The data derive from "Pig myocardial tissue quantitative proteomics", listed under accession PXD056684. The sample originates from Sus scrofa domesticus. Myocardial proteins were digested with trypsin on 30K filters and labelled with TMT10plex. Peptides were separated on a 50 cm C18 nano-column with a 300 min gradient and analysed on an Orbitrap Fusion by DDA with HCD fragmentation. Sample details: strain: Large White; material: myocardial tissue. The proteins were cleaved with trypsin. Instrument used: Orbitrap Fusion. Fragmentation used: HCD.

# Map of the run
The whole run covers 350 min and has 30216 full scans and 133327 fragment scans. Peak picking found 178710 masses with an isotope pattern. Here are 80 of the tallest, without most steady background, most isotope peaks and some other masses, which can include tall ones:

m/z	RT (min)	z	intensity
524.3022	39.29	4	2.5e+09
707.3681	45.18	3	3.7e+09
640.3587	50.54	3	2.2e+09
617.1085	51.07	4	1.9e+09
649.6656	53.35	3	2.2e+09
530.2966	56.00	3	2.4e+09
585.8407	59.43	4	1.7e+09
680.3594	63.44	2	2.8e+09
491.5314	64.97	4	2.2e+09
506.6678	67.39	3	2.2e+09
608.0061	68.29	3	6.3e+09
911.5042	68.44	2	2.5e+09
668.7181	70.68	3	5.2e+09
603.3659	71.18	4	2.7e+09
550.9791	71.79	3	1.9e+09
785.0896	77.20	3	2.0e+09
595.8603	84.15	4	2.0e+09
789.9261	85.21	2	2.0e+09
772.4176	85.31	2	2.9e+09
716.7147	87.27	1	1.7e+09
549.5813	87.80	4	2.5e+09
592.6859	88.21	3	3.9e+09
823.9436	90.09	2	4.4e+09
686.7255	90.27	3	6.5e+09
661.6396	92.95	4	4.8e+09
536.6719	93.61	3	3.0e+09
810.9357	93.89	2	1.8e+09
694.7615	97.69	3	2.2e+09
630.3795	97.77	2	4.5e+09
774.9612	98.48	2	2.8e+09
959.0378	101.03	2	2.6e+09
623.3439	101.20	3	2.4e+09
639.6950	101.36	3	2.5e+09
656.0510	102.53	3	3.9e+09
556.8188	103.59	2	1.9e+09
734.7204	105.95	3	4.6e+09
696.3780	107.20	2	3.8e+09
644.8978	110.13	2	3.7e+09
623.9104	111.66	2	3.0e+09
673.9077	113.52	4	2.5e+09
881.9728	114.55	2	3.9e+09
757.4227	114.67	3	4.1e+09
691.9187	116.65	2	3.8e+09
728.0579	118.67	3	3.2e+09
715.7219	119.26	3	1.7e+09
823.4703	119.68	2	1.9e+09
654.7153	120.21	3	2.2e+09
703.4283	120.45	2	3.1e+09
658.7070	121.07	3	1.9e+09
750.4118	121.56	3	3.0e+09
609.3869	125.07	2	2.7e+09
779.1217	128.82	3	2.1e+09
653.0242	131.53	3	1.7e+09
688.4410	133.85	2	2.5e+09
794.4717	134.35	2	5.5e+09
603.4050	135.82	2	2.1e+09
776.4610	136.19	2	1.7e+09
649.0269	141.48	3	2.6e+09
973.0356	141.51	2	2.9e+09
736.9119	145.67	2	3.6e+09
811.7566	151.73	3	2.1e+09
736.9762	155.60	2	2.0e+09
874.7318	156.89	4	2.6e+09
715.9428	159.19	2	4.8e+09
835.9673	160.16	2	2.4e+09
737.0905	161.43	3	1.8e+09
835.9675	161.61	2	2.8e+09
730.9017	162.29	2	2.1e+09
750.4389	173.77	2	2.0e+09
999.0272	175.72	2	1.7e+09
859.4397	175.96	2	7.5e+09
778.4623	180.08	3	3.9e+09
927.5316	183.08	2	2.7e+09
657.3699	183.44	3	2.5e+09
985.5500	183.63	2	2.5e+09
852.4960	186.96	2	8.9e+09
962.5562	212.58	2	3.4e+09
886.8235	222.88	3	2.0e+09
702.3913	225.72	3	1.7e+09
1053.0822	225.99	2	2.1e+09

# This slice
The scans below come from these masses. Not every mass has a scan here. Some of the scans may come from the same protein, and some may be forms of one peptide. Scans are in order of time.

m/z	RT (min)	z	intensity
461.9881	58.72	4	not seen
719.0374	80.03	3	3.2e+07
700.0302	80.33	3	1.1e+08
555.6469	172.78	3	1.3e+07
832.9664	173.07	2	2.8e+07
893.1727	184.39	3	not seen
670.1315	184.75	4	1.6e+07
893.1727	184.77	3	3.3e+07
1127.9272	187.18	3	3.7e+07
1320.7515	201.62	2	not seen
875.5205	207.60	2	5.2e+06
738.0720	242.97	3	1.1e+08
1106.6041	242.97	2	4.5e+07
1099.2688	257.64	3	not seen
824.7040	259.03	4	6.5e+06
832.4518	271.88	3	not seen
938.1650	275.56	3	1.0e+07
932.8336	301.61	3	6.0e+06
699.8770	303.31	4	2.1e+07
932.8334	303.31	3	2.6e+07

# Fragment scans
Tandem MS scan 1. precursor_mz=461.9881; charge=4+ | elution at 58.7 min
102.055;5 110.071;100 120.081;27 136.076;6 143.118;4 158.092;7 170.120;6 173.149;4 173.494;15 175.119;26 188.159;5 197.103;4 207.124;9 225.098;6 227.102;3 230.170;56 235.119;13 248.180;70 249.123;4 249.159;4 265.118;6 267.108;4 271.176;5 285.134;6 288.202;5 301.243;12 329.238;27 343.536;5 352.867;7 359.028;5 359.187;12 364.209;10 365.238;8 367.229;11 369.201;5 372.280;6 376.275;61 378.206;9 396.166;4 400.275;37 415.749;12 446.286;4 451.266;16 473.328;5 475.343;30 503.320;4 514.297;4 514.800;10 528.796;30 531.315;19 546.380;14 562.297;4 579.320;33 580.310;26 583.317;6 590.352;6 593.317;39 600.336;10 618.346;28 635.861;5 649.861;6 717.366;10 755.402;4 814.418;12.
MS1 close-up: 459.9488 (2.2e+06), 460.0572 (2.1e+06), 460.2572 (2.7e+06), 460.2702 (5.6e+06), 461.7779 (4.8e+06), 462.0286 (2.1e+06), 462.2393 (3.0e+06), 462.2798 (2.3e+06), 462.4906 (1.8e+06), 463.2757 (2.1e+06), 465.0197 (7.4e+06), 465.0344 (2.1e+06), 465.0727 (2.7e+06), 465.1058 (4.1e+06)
Best hit: (tmt)-VAMSHFEPHEYIR
Certainty: 99%
Protein: Aconitate hydratase, mitochondrial (ACO2, P16276)
Annotation: 102.055 imm(E), 110.071 imm(H), 120.081 imm(F), 136.076 imm(Y), 158.092 y1-NH3, 175.119 y1, 197.103 int SH-CO, 207.124 int PH-CO, 225.098 int SH, 227.102 int EP, 230.170 cleaved tag, 235.119 int PH, 267.108 int HE, 271.176 y2-NH3, 285.134 int HF, 288.202 y2, 301.243 a1, 329.238 b1, 359.187 y5++, 369.201 b5-H2O++, 372.280 a2, 378.206 b5++, 400.275 b2, 451.266 y3, 503.320 a3, 531.315 b3, 562.297 y4-H2O, 580.310 y4, 590.352 a4, 600.336 b4-H2O, 618.346 b4, 717.366 y5, 755.402 b5, 814.418 y6

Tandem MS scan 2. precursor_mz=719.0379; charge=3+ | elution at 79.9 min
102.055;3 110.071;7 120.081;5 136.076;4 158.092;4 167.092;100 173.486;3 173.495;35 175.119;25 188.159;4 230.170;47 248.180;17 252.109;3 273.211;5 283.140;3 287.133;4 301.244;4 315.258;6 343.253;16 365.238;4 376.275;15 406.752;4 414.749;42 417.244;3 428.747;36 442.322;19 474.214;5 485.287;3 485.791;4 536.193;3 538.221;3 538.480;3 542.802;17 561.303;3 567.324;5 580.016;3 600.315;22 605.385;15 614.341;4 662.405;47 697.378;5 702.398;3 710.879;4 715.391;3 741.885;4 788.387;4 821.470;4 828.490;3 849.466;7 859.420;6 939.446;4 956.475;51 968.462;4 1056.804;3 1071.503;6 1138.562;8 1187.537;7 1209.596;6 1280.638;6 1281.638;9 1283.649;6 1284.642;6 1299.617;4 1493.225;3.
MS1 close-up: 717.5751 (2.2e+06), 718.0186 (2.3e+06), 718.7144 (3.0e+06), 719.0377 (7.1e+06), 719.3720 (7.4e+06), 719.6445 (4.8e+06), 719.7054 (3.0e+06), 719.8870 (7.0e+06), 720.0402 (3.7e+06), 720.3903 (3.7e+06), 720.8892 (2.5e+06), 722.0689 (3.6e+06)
Best hit: (tmt)-IVYGH(cam)LDDPANQEIER
Certainty: 90%
Protein: Aconitate hydratase, mitochondrial (ACO2, P16276)
Annotation: 102.055 imm(E), 110.071 imm(H), 136.076 imm(Y), 158.092 y1-NH3, 175.119 y1, 230.170 cleaved tag, 252.109 int GH(cam), 283.140 int PAN, 287.133 y2-NH3, 315.258 a1, 343.253 b1, 417.244 y3, 428.747 b5++, 442.322 b2, 485.287 b6++, 538.221 int H(cam)LDD, 542.802 b7++, 600.315 b8++, 605.385 b3, 662.405 b4, 788.387 y6, 859.420 y7, 939.446 y8-NH3, 956.475 y8, 1071.503 y9, 1299.617 y11

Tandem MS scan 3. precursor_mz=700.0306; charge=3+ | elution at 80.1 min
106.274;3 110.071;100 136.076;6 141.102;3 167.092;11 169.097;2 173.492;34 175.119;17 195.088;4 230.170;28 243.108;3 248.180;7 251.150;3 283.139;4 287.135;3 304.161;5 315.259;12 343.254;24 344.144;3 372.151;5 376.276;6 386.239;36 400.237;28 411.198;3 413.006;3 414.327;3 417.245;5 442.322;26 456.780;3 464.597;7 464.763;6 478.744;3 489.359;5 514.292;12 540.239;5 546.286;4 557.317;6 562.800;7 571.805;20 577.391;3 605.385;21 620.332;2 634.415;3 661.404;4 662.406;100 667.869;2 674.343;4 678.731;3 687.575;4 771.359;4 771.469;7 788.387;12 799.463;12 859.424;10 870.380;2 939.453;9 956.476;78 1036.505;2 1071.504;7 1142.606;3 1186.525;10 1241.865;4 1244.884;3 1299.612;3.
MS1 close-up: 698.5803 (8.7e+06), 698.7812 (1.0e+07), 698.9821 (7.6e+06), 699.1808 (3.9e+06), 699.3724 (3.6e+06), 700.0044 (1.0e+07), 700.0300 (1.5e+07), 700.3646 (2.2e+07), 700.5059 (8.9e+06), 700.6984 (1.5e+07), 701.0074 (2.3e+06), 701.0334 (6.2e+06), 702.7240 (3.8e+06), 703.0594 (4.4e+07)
Against scan 2, this peptide measures about 57.02 Da lighter. Recurring here: that scan's b4, y1, y3, y6, y7, y8, y9 and y11. Shifted by that mass, divided by the ion's charge: that scan's b5++ to 400.237, b6++ to 456.780, b7++ to 514.292, b8++ to 571.805.
Best hit: (tmt)-IVYGHLDDPANQEIER
Certainty: 99%
Protein: Aconitate hydratase, mitochondrial (ACO2, P16276)
Annotation: 110.071 imm(H), 136.076 imm(Y), 141.102 int PA-CO, 167.092 int GH-CO, 169.097 int PA, 175.119 y1, 195.088 int GH, 230.170 cleaved tag, 243.108 int NQ, 251.150 int HL, 283.139 int PAN, 287.135 y2-NH3, 304.161 y2, 315.259 a1, 343.254 b1, 344.144 int LDD, 372.151 int NQE, 400.237 b5++, 411.198 int PANQ, 414.327 a2, 417.245 y3, 442.322 b2, 456.780 b6++, 478.744 y8++, 514.292 b7++, 540.239 int PANQE, 546.286 y4, 562.800 b8-H2O++, 571.805 b8++, 577.391 a3, 605.385 b3, 620.332 b9++, 634.415 a4, 662.406 b4, 674.343 y5, 771.359 y6-NH3, 771.469 a5, 788.387 y6, 799.463 b5, 859.424 y7, 939.453 y8-NH3, 956.476 y8, 1071.504 y9, 1142.606 b8, 1186.525 y10, 1299.612 y11

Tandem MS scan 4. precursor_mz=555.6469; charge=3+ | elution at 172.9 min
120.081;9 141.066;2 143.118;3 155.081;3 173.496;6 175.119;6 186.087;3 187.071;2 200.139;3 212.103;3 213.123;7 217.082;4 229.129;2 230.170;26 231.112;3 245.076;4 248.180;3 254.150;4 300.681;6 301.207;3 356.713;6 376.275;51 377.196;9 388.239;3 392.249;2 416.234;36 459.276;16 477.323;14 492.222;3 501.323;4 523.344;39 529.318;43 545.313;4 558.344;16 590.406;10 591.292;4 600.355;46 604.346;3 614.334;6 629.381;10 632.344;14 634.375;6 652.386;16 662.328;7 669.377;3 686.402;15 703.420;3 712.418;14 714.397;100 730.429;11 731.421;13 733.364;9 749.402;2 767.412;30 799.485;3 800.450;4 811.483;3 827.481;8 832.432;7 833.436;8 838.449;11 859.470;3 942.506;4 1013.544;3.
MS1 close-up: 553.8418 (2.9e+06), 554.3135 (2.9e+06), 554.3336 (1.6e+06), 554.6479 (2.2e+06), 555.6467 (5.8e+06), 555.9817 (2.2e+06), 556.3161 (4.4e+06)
Best hit: (tmt)-ADIANLADEFK(tmt)
Certainty: 99%
Protein: Aconitate hydratase, mitochondrial (ACO2, P16276)
Annotation: 120.081 imm(F), 186.087 int AN, 187.071 int AD, 217.082 int DE-CO, 230.170 cleaved tag, 245.076 int DE, 301.207 b1, 376.275 y1, 388.239 a2, 416.234 b2, 501.323 a3, 523.344 y2, 529.318 b3, 600.355 b4, 634.375 y3-H2O, 652.386 y3, 686.402 a5, 714.397 b5, 749.402 y4-H2O, 767.412 y4, 799.485 a6, 827.481 b6, 838.449 y5, 1013.544 b8
Apparently also in the isolation window: (tmt)-DLSSVQTLLTK(tmt), 3+, precursor 555.01. Ions: 477.323 y2, 545.313 b3, 590.406 y3, 632.344 b4, 859.470 b6

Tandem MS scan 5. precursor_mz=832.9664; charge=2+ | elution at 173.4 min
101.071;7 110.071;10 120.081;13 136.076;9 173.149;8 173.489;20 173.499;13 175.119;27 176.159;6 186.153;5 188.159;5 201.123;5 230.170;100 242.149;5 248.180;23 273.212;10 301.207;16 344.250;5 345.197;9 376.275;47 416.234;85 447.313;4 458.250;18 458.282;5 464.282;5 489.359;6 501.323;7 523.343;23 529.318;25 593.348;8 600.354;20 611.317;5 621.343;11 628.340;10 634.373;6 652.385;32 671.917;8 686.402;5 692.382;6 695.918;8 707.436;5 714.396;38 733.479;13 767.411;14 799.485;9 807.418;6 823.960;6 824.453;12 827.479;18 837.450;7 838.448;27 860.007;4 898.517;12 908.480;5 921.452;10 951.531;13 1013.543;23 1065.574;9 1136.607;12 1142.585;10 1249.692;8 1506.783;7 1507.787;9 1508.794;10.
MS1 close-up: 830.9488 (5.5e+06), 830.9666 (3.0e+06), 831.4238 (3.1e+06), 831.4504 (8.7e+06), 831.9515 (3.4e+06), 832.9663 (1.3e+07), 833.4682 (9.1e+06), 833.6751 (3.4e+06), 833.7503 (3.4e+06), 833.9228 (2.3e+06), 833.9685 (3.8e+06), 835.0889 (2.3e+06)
Same neutral mass as scan 4, in a different charge state and at about the same time. Recurring here: that scan's b5, b6, b8, y1, y2, y3, y4 and y5.
Best hit: (tmt)-ADIANLADEFK(tmt)
Certainty: 99%
Protein: Aconitate hydratase, mitochondrial (ACO2, P16276)
Annotation: 120.081 imm(F), 230.170 cleaved tag, 273.212 a1, 301.207 b1, 376.275 y1, 416.234 b2, 501.323 a3, 523.343 y2, 529.318 b3, 600.354 b4, 634.373 y3-H2O, 652.385 y3, 686.402 a5, 714.396 b5, 767.411 y4, 799.485 a6, 823.960 prec-H2O++, 824.453 prec-NH3++, 827.479 b6, 838.448 y5, 898.517 b7, 951.531 y6, 1013.543 b8, 1065.574 y7, 1136.607 y8, 1142.585 b9, 1249.692 y9

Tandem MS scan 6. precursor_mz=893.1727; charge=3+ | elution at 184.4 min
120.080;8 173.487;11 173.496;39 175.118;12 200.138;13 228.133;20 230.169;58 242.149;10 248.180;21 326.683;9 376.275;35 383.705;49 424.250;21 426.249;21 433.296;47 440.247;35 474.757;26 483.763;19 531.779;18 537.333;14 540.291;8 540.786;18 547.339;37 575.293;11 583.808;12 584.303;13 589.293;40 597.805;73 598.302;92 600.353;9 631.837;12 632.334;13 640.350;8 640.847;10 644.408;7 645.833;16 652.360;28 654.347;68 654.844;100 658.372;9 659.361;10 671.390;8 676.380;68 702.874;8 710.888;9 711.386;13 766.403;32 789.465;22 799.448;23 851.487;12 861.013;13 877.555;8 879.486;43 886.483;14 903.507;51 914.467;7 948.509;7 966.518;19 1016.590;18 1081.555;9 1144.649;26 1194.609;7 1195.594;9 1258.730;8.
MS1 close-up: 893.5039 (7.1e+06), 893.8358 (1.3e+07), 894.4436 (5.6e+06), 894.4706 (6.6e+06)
Best hit: (tmt)-GHLDNISNNLLIGAINIENGK(tmt)
Certainty: 99%
Protein: a variant or close relative of Aconitate hydratase, mitochondrial (ACO2, P16276)
Annotation: 200.138 int NI-CO, 228.133 int NI, 230.169 cleaved tag, 242.149 int IGA, 326.683 b4++, 376.275 y1, 383.705 b5++, 424.250 b2, 433.296 y2, 440.247 b6++, 474.757 b7-H2O++, 483.763 b7++, 531.779 b8-H2O++, 537.333 b3, 540.786 b8++, 547.339 y3, 589.293 b9-NH3++, 597.805 b9++, 598.302 b9++ M+1, 645.833 b10-NH3++, 652.360 b4, 654.347 b10++, 654.844 b10++ M+1, 658.372 y4-H2O, 659.361 y4-NH3, 676.380 y4, 710.888 b11++, 711.386 b11++ M+1, 766.403 b5, 789.465 y5, 851.487 a6, 879.486 b6, 886.483 y6-NH3, 903.507 y6, 948.509 b7-H2O, 966.518 b7, 1016.590 y7, 1144.649 y9, 1194.609 b9

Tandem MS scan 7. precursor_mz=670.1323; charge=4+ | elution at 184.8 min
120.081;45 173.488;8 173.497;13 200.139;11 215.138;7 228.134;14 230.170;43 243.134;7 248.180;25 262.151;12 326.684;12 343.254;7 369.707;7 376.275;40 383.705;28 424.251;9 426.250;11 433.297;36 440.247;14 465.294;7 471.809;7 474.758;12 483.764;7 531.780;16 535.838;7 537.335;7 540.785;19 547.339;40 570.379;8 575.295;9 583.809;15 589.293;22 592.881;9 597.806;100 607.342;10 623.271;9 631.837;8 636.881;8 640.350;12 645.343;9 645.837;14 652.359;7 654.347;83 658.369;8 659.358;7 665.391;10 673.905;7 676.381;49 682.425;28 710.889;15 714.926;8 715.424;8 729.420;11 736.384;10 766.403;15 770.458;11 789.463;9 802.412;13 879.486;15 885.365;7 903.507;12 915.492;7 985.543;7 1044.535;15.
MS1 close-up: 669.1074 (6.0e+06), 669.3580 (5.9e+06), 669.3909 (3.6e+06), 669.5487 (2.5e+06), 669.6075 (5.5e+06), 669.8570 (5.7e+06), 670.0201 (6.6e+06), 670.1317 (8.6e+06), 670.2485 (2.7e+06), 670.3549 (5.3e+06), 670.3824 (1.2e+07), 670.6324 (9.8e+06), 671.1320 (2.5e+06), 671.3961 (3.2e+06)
The same neutral mass as scan 6, at another charge and at about the same time. Shared peaks include that scan's b10++, b11++, y1, y2, y3, y4, y5 and y6.
Best hit: (tmt)-GHLDNISNNLLIGAINIENGK(tmt)
Certainty: 99%
Protein: a variant or close relative of Aconitate hydratase, mitochondrial (ACO2, P16276)
Annotation: 200.139 int NI-CO, 215.138 int IE-CO, 228.134 int NI, 230.170 cleaved tag, 243.134 int IE, 326.684 b4++, 376.275 y1, 383.705 b5++, 424.251 b2, 433.297 y2, 440.247 b6++, 474.758 b7-H2O++, 483.764 b7++, 531.780 b8-H2O++, 537.335 b3, 540.785 b8++, 547.339 y3, 589.293 b9-NH3++, 597.806 b9++, 645.343 b10-H2O++, 645.837 b10-NH3++, 652.359 b4, 654.347 b10++, 658.369 y4-H2O, 659.358 y4-NH3, 676.381 y4, 710.889 b11++, 766.403 b5, 789.463 y5, 879.486 b6, 903.507 y6

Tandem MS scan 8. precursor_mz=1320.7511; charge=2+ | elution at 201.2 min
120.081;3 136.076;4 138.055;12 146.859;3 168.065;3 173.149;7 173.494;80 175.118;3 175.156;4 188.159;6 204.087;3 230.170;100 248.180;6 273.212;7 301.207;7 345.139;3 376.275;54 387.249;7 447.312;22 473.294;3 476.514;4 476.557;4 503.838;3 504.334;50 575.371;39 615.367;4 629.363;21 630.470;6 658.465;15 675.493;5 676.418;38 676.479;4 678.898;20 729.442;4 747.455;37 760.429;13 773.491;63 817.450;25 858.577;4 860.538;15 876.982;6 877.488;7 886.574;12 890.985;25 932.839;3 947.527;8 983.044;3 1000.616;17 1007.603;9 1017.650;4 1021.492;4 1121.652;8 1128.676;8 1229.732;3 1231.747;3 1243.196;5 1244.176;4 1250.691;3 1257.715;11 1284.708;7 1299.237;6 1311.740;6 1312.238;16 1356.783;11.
Best hit: (tmt)-AK(tmt)DINQEVYNFLATAGAK(tmt)
Certainty: 99%
Protein: Aconitate hydratase, mitochondrial (ACO2, P16276)
Annotation: 120.081 imm(F), 136.076 imm(Y), 230.170 cleaved tag, 273.212 a1, 301.207 b1, 376.275 y1, 447.312 y2, 473.294 int K(tmt)D, 504.334 y3, 575.371 y4, 630.470 a2, 658.465 b2, 676.418 y5, 729.442 y6-H2O, 747.455 y6, 760.429 b9++, 773.491 b3, 817.450 b10++, 858.577 a4, 860.538 y7, 886.574 b4, 890.985 b11++, 947.527 b12++, 983.044 b13++, 1000.616 b5, 1007.603 y8, 1121.652 y9, 1128.676 b6, 1229.732 a7, 1257.715 b7, 1284.708 y10, 1311.740 prec-H2O++, 1312.238 prec-NH3++, 1356.783 b8

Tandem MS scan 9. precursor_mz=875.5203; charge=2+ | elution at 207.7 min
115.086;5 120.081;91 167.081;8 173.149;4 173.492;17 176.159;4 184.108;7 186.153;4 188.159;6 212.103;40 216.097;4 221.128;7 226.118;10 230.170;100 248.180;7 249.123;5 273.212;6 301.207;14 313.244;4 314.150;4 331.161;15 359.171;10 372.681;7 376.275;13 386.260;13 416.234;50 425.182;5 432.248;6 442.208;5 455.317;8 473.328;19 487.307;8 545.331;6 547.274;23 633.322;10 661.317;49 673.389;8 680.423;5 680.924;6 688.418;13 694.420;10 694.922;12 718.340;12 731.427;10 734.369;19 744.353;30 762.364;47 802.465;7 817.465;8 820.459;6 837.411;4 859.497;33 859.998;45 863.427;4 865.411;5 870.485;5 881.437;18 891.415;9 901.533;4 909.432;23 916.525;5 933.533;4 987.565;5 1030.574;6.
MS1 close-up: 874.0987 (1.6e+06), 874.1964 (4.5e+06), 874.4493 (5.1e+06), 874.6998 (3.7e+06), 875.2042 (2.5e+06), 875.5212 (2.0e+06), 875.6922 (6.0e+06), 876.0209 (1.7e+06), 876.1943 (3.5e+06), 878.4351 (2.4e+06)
Best hit: (tmt)-AMLQFISSGLPK(tmt)
Certainty: 90%
Protein: Aconitate hydratase, mitochondrial (ACO2, P16276)
Annotation: 120.081 imm(F), 230.170 cleaved tag, 273.212 a1, 301.207 b1, 376.275 y1, 432.248 b2, 455.317 y2-H2O, 473.328 y2, 545.331 b3, 673.389 b4, 820.459 b5

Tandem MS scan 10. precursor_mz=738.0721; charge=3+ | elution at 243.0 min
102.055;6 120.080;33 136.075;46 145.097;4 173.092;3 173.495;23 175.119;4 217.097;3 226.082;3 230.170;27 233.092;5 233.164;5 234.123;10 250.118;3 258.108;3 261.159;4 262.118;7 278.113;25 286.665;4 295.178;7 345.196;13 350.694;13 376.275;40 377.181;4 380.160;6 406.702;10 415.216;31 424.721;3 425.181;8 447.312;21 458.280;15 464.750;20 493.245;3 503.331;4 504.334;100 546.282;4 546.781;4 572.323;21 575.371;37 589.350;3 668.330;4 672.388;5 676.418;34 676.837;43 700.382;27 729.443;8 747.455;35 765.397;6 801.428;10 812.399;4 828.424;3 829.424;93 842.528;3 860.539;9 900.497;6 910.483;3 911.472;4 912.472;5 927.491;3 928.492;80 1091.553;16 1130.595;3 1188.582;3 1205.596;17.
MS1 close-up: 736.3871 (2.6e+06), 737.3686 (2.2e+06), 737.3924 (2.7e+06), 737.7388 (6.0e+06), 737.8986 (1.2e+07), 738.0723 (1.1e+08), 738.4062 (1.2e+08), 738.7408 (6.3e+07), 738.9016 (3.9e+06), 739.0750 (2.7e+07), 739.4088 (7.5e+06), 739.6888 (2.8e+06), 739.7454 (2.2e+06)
Compared with scan 8, this peptide measures about 428.29 Da lighter. Shared peaks include scan 8's y1, y2, y3, y4, y5, y6 and y7. Shifted by that mass: scan 8's b3 to 345.196 (b1 here), b4 to 458.280 (b2 here), b5 to 572.323 (b3 here), b6 to 700.382 (b4 here), b7 to 829.424 (b5 here).
Best hit: (tmt)-DINQEVYNFLATAGAK(tmt)
Certainty: 99%
Protein: Aconitate hydratase, mitochondrial (ACO2, P16276)
Annotation: 102.055 imm(E), 120.080 imm(F), 136.075 imm(Y), 145.097 int AT-CO, 173.092 int AT, 230.170 cleaved tag, 233.164 int FL-CO, 234.123 int NF-CO, 250.118 int YN-CO, 258.108 int QE, 261.159 int FL, 262.118 int NF, 278.113 int YN, 345.196 b1, 376.275 y1, 377.181 int VYN, 425.181 int YNF, 447.312 y2, 458.280 b2, 504.334 y3, 572.323 b3, 575.371 y4, 672.388 a4, 676.418 y5, 700.382 b4, 729.443 y6-H2O, 747.455 y6, 801.428 a5, 812.399 b5-NH3, 829.424 b5, 842.528 y7-H2O, 860.539 y7, 900.497 a6, 910.483 b6-H2O, 911.472 b6-NH3, 928.492 b6, 1091.553 b7, 1205.596 b8

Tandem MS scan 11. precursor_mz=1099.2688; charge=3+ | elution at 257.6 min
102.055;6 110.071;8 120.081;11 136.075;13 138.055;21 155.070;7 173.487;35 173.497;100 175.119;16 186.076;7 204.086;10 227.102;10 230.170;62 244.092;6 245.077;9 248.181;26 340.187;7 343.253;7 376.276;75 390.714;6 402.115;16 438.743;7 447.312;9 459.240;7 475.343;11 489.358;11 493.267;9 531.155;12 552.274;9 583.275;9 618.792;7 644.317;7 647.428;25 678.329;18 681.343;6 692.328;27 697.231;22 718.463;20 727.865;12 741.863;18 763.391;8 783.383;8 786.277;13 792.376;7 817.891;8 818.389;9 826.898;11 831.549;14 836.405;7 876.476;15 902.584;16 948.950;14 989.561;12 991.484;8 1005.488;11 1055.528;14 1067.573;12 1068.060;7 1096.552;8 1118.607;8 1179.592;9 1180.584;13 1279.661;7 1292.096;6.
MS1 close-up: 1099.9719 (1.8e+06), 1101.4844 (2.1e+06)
Best hit: (tmt)-NDANPETH(cam)AFVTSPEIVTALAIAGTLK(tmt)
Certainty: 70%
Protein: Aconitate hydratase, mitochondrial (ACO2, P16276), if the peptide is right
Annotation: 102.055 imm(E), 110.071 imm(H), 120.081 imm(F), 230.170 cleaved tag, 340.187 int PEI, 376.276 y1, 459.240 b2, 489.358 y2, 583.275 b8++, 618.792 b9++, 644.317 b4, 647.428 y4, 692.328 b10++, 718.463 y5, 741.863 b11++, 783.383 b12-H2O++, 826.898 b13-H2O++, 831.549 y6, 902.584 y7, 948.950 b15++, 1005.488 b16++, 1096.552 b18-H2O++

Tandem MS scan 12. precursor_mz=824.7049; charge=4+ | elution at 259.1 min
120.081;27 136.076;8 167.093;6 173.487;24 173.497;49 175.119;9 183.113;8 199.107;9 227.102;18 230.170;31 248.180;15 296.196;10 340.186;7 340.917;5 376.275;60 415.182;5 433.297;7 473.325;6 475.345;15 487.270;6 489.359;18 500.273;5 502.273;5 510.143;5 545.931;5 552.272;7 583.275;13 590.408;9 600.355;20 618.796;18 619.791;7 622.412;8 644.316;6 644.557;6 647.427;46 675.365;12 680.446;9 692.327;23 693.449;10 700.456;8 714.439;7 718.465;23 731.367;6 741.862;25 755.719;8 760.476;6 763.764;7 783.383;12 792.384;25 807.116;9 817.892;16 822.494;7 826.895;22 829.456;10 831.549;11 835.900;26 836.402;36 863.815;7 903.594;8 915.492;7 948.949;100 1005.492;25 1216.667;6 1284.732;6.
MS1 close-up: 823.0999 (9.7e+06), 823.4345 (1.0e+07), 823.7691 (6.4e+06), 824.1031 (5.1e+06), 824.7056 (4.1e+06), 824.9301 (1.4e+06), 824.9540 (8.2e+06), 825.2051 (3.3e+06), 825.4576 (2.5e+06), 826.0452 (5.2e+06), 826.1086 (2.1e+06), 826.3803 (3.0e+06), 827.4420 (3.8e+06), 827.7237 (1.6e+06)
Best hit: (tmt)-NDANPETH(cam)AFVTSPEIVTALAIAGTLK(tmt)
Certainty: 70%
Protein: Aconitate hydratase, mitochondrial (ACO2, P16276), if the peptide is right
Annotation: 120.081 imm(F), 199.107 int PE-CO, 227.102 int PE, 230.170 cleaved tag, 340.186 int PEI, 376.275 y1, 415.182 int TSPE, 489.359 y2, 583.275 b8++, 590.408 y3, 618.796 b9++, 644.316 b4, 647.427 y4, 692.327 b10++, 700.456 y12++, 718.465 y5, 741.862 b11++, 783.383 b12-H2O++, 792.384 b12++, 826.895 b13-H2O++, 831.549 y6, 835.900 b13++, 836.402 b13++ M+1, 948.949 b15++, 1005.492 b16++

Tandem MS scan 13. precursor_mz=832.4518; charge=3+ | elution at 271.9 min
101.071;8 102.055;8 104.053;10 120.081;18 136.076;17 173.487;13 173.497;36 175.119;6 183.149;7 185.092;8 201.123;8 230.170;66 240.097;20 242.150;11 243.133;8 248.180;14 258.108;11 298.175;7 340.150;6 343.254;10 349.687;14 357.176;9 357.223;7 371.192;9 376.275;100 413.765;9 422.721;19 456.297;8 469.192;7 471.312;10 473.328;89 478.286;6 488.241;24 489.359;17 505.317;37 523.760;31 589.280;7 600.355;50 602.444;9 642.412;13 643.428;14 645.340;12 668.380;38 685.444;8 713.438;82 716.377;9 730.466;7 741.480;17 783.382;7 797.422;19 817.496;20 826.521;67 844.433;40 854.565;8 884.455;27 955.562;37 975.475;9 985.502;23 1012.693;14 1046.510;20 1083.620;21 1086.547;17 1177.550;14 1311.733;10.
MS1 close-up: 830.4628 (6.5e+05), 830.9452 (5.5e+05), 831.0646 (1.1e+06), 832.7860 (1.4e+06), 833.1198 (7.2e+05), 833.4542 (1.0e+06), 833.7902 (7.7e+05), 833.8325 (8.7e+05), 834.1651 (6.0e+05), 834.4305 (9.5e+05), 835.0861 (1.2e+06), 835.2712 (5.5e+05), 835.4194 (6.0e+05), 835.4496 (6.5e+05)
Relative to scan 9, this peptide measures about 745.31 Da heavier. Recurring here: scan 9's y1 and y2. Moved by the same mass: that scan's b1 to 1046.510 (b8 here), b2 to 1177.550 (b9 here).
Best hit: (tmt)-QDATAQMAMLQFISSGLPK(tmt)
Certainty: 99%
Protein: Aconitate hydratase, mitochondrial (ACO2, P16276)
Annotation: 101.071 imm(Q), 104.053 imm(M), 120.081 imm(F), 230.170 cleaved tag, 357.223 y5-NH3++, 376.275 y1, 456.297 y2-NH3, 473.328 y2, 643.428 y4, 645.340 b4, 713.438 y5-NH3, 716.377 b5, 730.466 y5, 817.496 y6, 844.433 b6, 975.475 b7, 1046.510 b8, 1177.550 b9

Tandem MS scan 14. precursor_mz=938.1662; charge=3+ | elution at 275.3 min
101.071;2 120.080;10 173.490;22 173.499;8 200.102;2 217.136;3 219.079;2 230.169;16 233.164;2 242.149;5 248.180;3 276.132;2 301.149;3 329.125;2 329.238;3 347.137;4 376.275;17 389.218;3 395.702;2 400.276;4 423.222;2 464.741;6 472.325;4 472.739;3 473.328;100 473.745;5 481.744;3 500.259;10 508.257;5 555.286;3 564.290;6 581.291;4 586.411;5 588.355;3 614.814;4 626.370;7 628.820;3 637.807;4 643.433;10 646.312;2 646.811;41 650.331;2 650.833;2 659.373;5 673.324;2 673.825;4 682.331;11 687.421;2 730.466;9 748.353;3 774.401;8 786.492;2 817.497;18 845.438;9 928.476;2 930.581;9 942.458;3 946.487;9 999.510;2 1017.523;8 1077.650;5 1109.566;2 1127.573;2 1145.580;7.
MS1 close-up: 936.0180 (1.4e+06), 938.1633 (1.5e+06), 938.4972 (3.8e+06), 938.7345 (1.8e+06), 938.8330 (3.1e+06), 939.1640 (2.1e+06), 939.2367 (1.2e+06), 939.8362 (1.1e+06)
Compared with scan 13, the neutral mass is about 317.14 Da heavier. Recurring here: scan 13's y1, y2, y4, y5 and y6.
Best hit: (tmt)-VAMQDATAQM(ox)AMLQFISSGLPK(tmt)
Certainty: 98%
Protein: Aconitate hydratase, mitochondrial (ACO2, P16276)
Annotation: 101.071 imm(Q), 120.080 imm(F), 200.102 int AQ, 219.079 int M(ox)A, 230.169 cleaved tag, 242.149 int LQ, 276.132 int QF, 301.149 int TAQ, 329.238 b1, 347.137 int AQM(ox), 376.275 y1, 389.218 int LQF, 400.276 b2, 473.328 y2, 586.411 y3, 643.433 y4, 659.373 b4, 730.466 y5, 774.401 b5, 817.497 y6, 845.438 b6, 928.476 b7-H2O, 930.581 y7, 946.487 b7, 999.510 b8-H2O, 1017.523 b8, 1077.650 y8, 1127.573 b9-H2O, 1145.580 b9

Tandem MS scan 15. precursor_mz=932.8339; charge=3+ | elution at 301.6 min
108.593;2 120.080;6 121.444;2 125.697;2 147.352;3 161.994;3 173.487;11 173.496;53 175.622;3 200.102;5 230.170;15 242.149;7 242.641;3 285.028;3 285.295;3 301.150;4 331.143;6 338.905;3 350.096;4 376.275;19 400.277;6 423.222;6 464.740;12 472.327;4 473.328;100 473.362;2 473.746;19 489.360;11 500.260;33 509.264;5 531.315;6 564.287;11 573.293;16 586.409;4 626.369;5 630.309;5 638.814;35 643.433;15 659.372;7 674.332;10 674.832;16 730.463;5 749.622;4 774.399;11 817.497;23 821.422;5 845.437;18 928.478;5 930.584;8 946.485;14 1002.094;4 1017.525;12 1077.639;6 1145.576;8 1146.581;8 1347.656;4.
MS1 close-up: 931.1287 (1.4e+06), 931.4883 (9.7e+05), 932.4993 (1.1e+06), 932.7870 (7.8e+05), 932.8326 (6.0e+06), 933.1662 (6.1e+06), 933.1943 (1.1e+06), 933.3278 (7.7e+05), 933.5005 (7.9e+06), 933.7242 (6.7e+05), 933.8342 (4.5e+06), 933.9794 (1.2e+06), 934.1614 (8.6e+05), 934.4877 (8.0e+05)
Compared with scan 14, this peptide measures about 16.00 Da lighter. Shared peaks include that scan's y1, y2, y3, y4, y5, y6, y7 and y8.
Best hit: (tmt)-VAMQDATAQMAMLQFISSGLPK(tmt)
Certainty: 99%
Protein: Aconitate hydratase, mitochondrial (ACO2, P16276)
Annotation: 120.080 imm(F), 200.102 int AQ, 230.170 cleaved tag, 242.149 int LQ, 301.150 int TAQ, 331.143 int AMQ, 376.275 y1, 400.277 b2, 473.328 y2, 531.315 b3, 586.409 y3, 643.433 y4, 659.372 b4, 730.463 y5, 774.399 b5, 817.497 y6, 845.437 b6, 928.478 b7-H2O, 930.584 y7, 946.485 b7, 1017.525 b8, 1077.639 y8, 1145.576 b9, 1146.581 b9 M+1, 1347.656 b11

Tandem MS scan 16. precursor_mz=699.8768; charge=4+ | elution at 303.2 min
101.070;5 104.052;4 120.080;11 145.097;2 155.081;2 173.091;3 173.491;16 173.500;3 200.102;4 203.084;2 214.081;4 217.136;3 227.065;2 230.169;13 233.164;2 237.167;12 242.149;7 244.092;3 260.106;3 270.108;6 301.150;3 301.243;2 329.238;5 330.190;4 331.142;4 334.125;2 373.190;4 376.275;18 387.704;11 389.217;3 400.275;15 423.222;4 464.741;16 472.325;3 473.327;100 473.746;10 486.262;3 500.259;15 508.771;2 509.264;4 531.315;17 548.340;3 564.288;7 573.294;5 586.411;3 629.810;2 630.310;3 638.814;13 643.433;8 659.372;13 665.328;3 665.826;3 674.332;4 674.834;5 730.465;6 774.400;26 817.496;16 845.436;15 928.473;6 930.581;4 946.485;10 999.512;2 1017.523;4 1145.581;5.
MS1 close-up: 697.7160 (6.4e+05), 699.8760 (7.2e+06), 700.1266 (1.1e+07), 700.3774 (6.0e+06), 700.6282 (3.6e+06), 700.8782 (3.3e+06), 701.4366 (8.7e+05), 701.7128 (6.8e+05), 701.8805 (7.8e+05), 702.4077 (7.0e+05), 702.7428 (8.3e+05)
The same neutral mass as scan 15, in a different charge state, but 2 min later. Shared peaks include scan 15's b9, y1, y2, y3, y4, y5, y6 and y7.
Best hit: (tmt)-VAMQDATAQMAMLQFISSGLPK(tmt)
Certainty: 99%
Protein: Aconitate hydratase, mitochondrial (ACO2, P16276)
Annotation: 101.070 imm(Q), 104.052 imm(M), 120.080 imm(F), 145.097 int AT-CO, 155.081 int AT-H2O, 173.091 int AT, 200.102 int AQ, 203.084 int AM, 230.169 cleaved tag, 237.167 y2++, 242.149 int LQ, 244.092 int QD, 260.106 int MQ, 301.150 int TAQ, 301.243 a1, 329.238 b1, 331.142 int AMQ, 334.125 int MAM, 373.190 int MLQ, 376.275 y1, 389.217 int LQF, 400.275 b2, 473.327 y2, 531.315 b3, 586.411 y3, 643.433 y4, 659.372 b4, 730.465 y5, 774.400 b5, 817.496 y6, 845.436 b6, 928.473 b7-H2O, 930.581 y7, 946.485 b7, 999.512 b8-H2O, 1017.523 b8, 1145.581 b9

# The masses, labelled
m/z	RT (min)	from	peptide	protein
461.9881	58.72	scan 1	(tmt)-VAMSHFEPHEYIR	ACO2
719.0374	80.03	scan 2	(tmt)-IVYGH(cam)LDDPANQEIER	ACO2
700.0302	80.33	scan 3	(tmt)-IVYGHLDDPANQEIER	ACO2
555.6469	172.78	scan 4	(tmt)-ADIANLADEFK(tmt)	ACO2
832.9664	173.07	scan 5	(tmt)-ADIANLADEFK(tmt)	ACO2
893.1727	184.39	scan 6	(tmt)-GHLDNISNNLLIGAINIENGK(tmt)	a variant or close relative of ACO2
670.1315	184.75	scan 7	(tmt)-GHLDNISNNLLIGAINIENGK(tmt)	a variant or close relative of ACO2
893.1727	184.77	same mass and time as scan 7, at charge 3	(tmt)-GHLDNISNNLLIGAINIENGK(tmt)	a variant or close relative of ACO2
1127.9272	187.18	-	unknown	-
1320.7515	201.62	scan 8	(tmt)-AK(tmt)DINQEVYNFLATAGAK(tmt)	ACO2
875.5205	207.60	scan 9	(tmt)-AMLQFISSGLPK(tmt)	ACO2
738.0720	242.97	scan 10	(tmt)-DINQEVYNFLATAGAK(tmt)	ACO2
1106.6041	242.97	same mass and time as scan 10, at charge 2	(tmt)-DINQEVYNFLATAGAK(tmt)	ACO2
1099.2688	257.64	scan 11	(tmt)-NDANPETH(cam)AFVTSPEIVTALAIAGTLK(tmt) (uncertain)	ACO2, if the peptide is right
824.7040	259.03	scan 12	(tmt)-NDANPETH(cam)AFVTSPEIVTALAIAGTLK(tmt) (uncertain)	ACO2, if the peptide is right
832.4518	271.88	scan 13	(tmt)-QDATAQMAMLQFISSGLPK(tmt)	ACO2
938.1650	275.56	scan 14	(tmt)-VAMQDATAQM(ox)AMLQFISSGLPK(tmt)	ACO2
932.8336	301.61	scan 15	(tmt)-VAMQDATAQMAMLQFISSGLPK(tmt)	ACO2
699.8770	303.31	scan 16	(tmt)-VAMQDATAQMAMLQFISSGLPK(tmt)	ACO2
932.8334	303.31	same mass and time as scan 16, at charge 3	(tmt)-VAMQDATAQMAMLQFISSGLPK(tmt)	ACO2

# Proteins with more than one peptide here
- Scans 1, 2, 3, 4, 5, 6, 7, 8, 9, 10, 13, 14, 15 and 16: 9 peptides of Aconitate hydratase, mitochondrial (ACO2, P16276) or of its close relatives. Scans 11 and 12 may belong here too.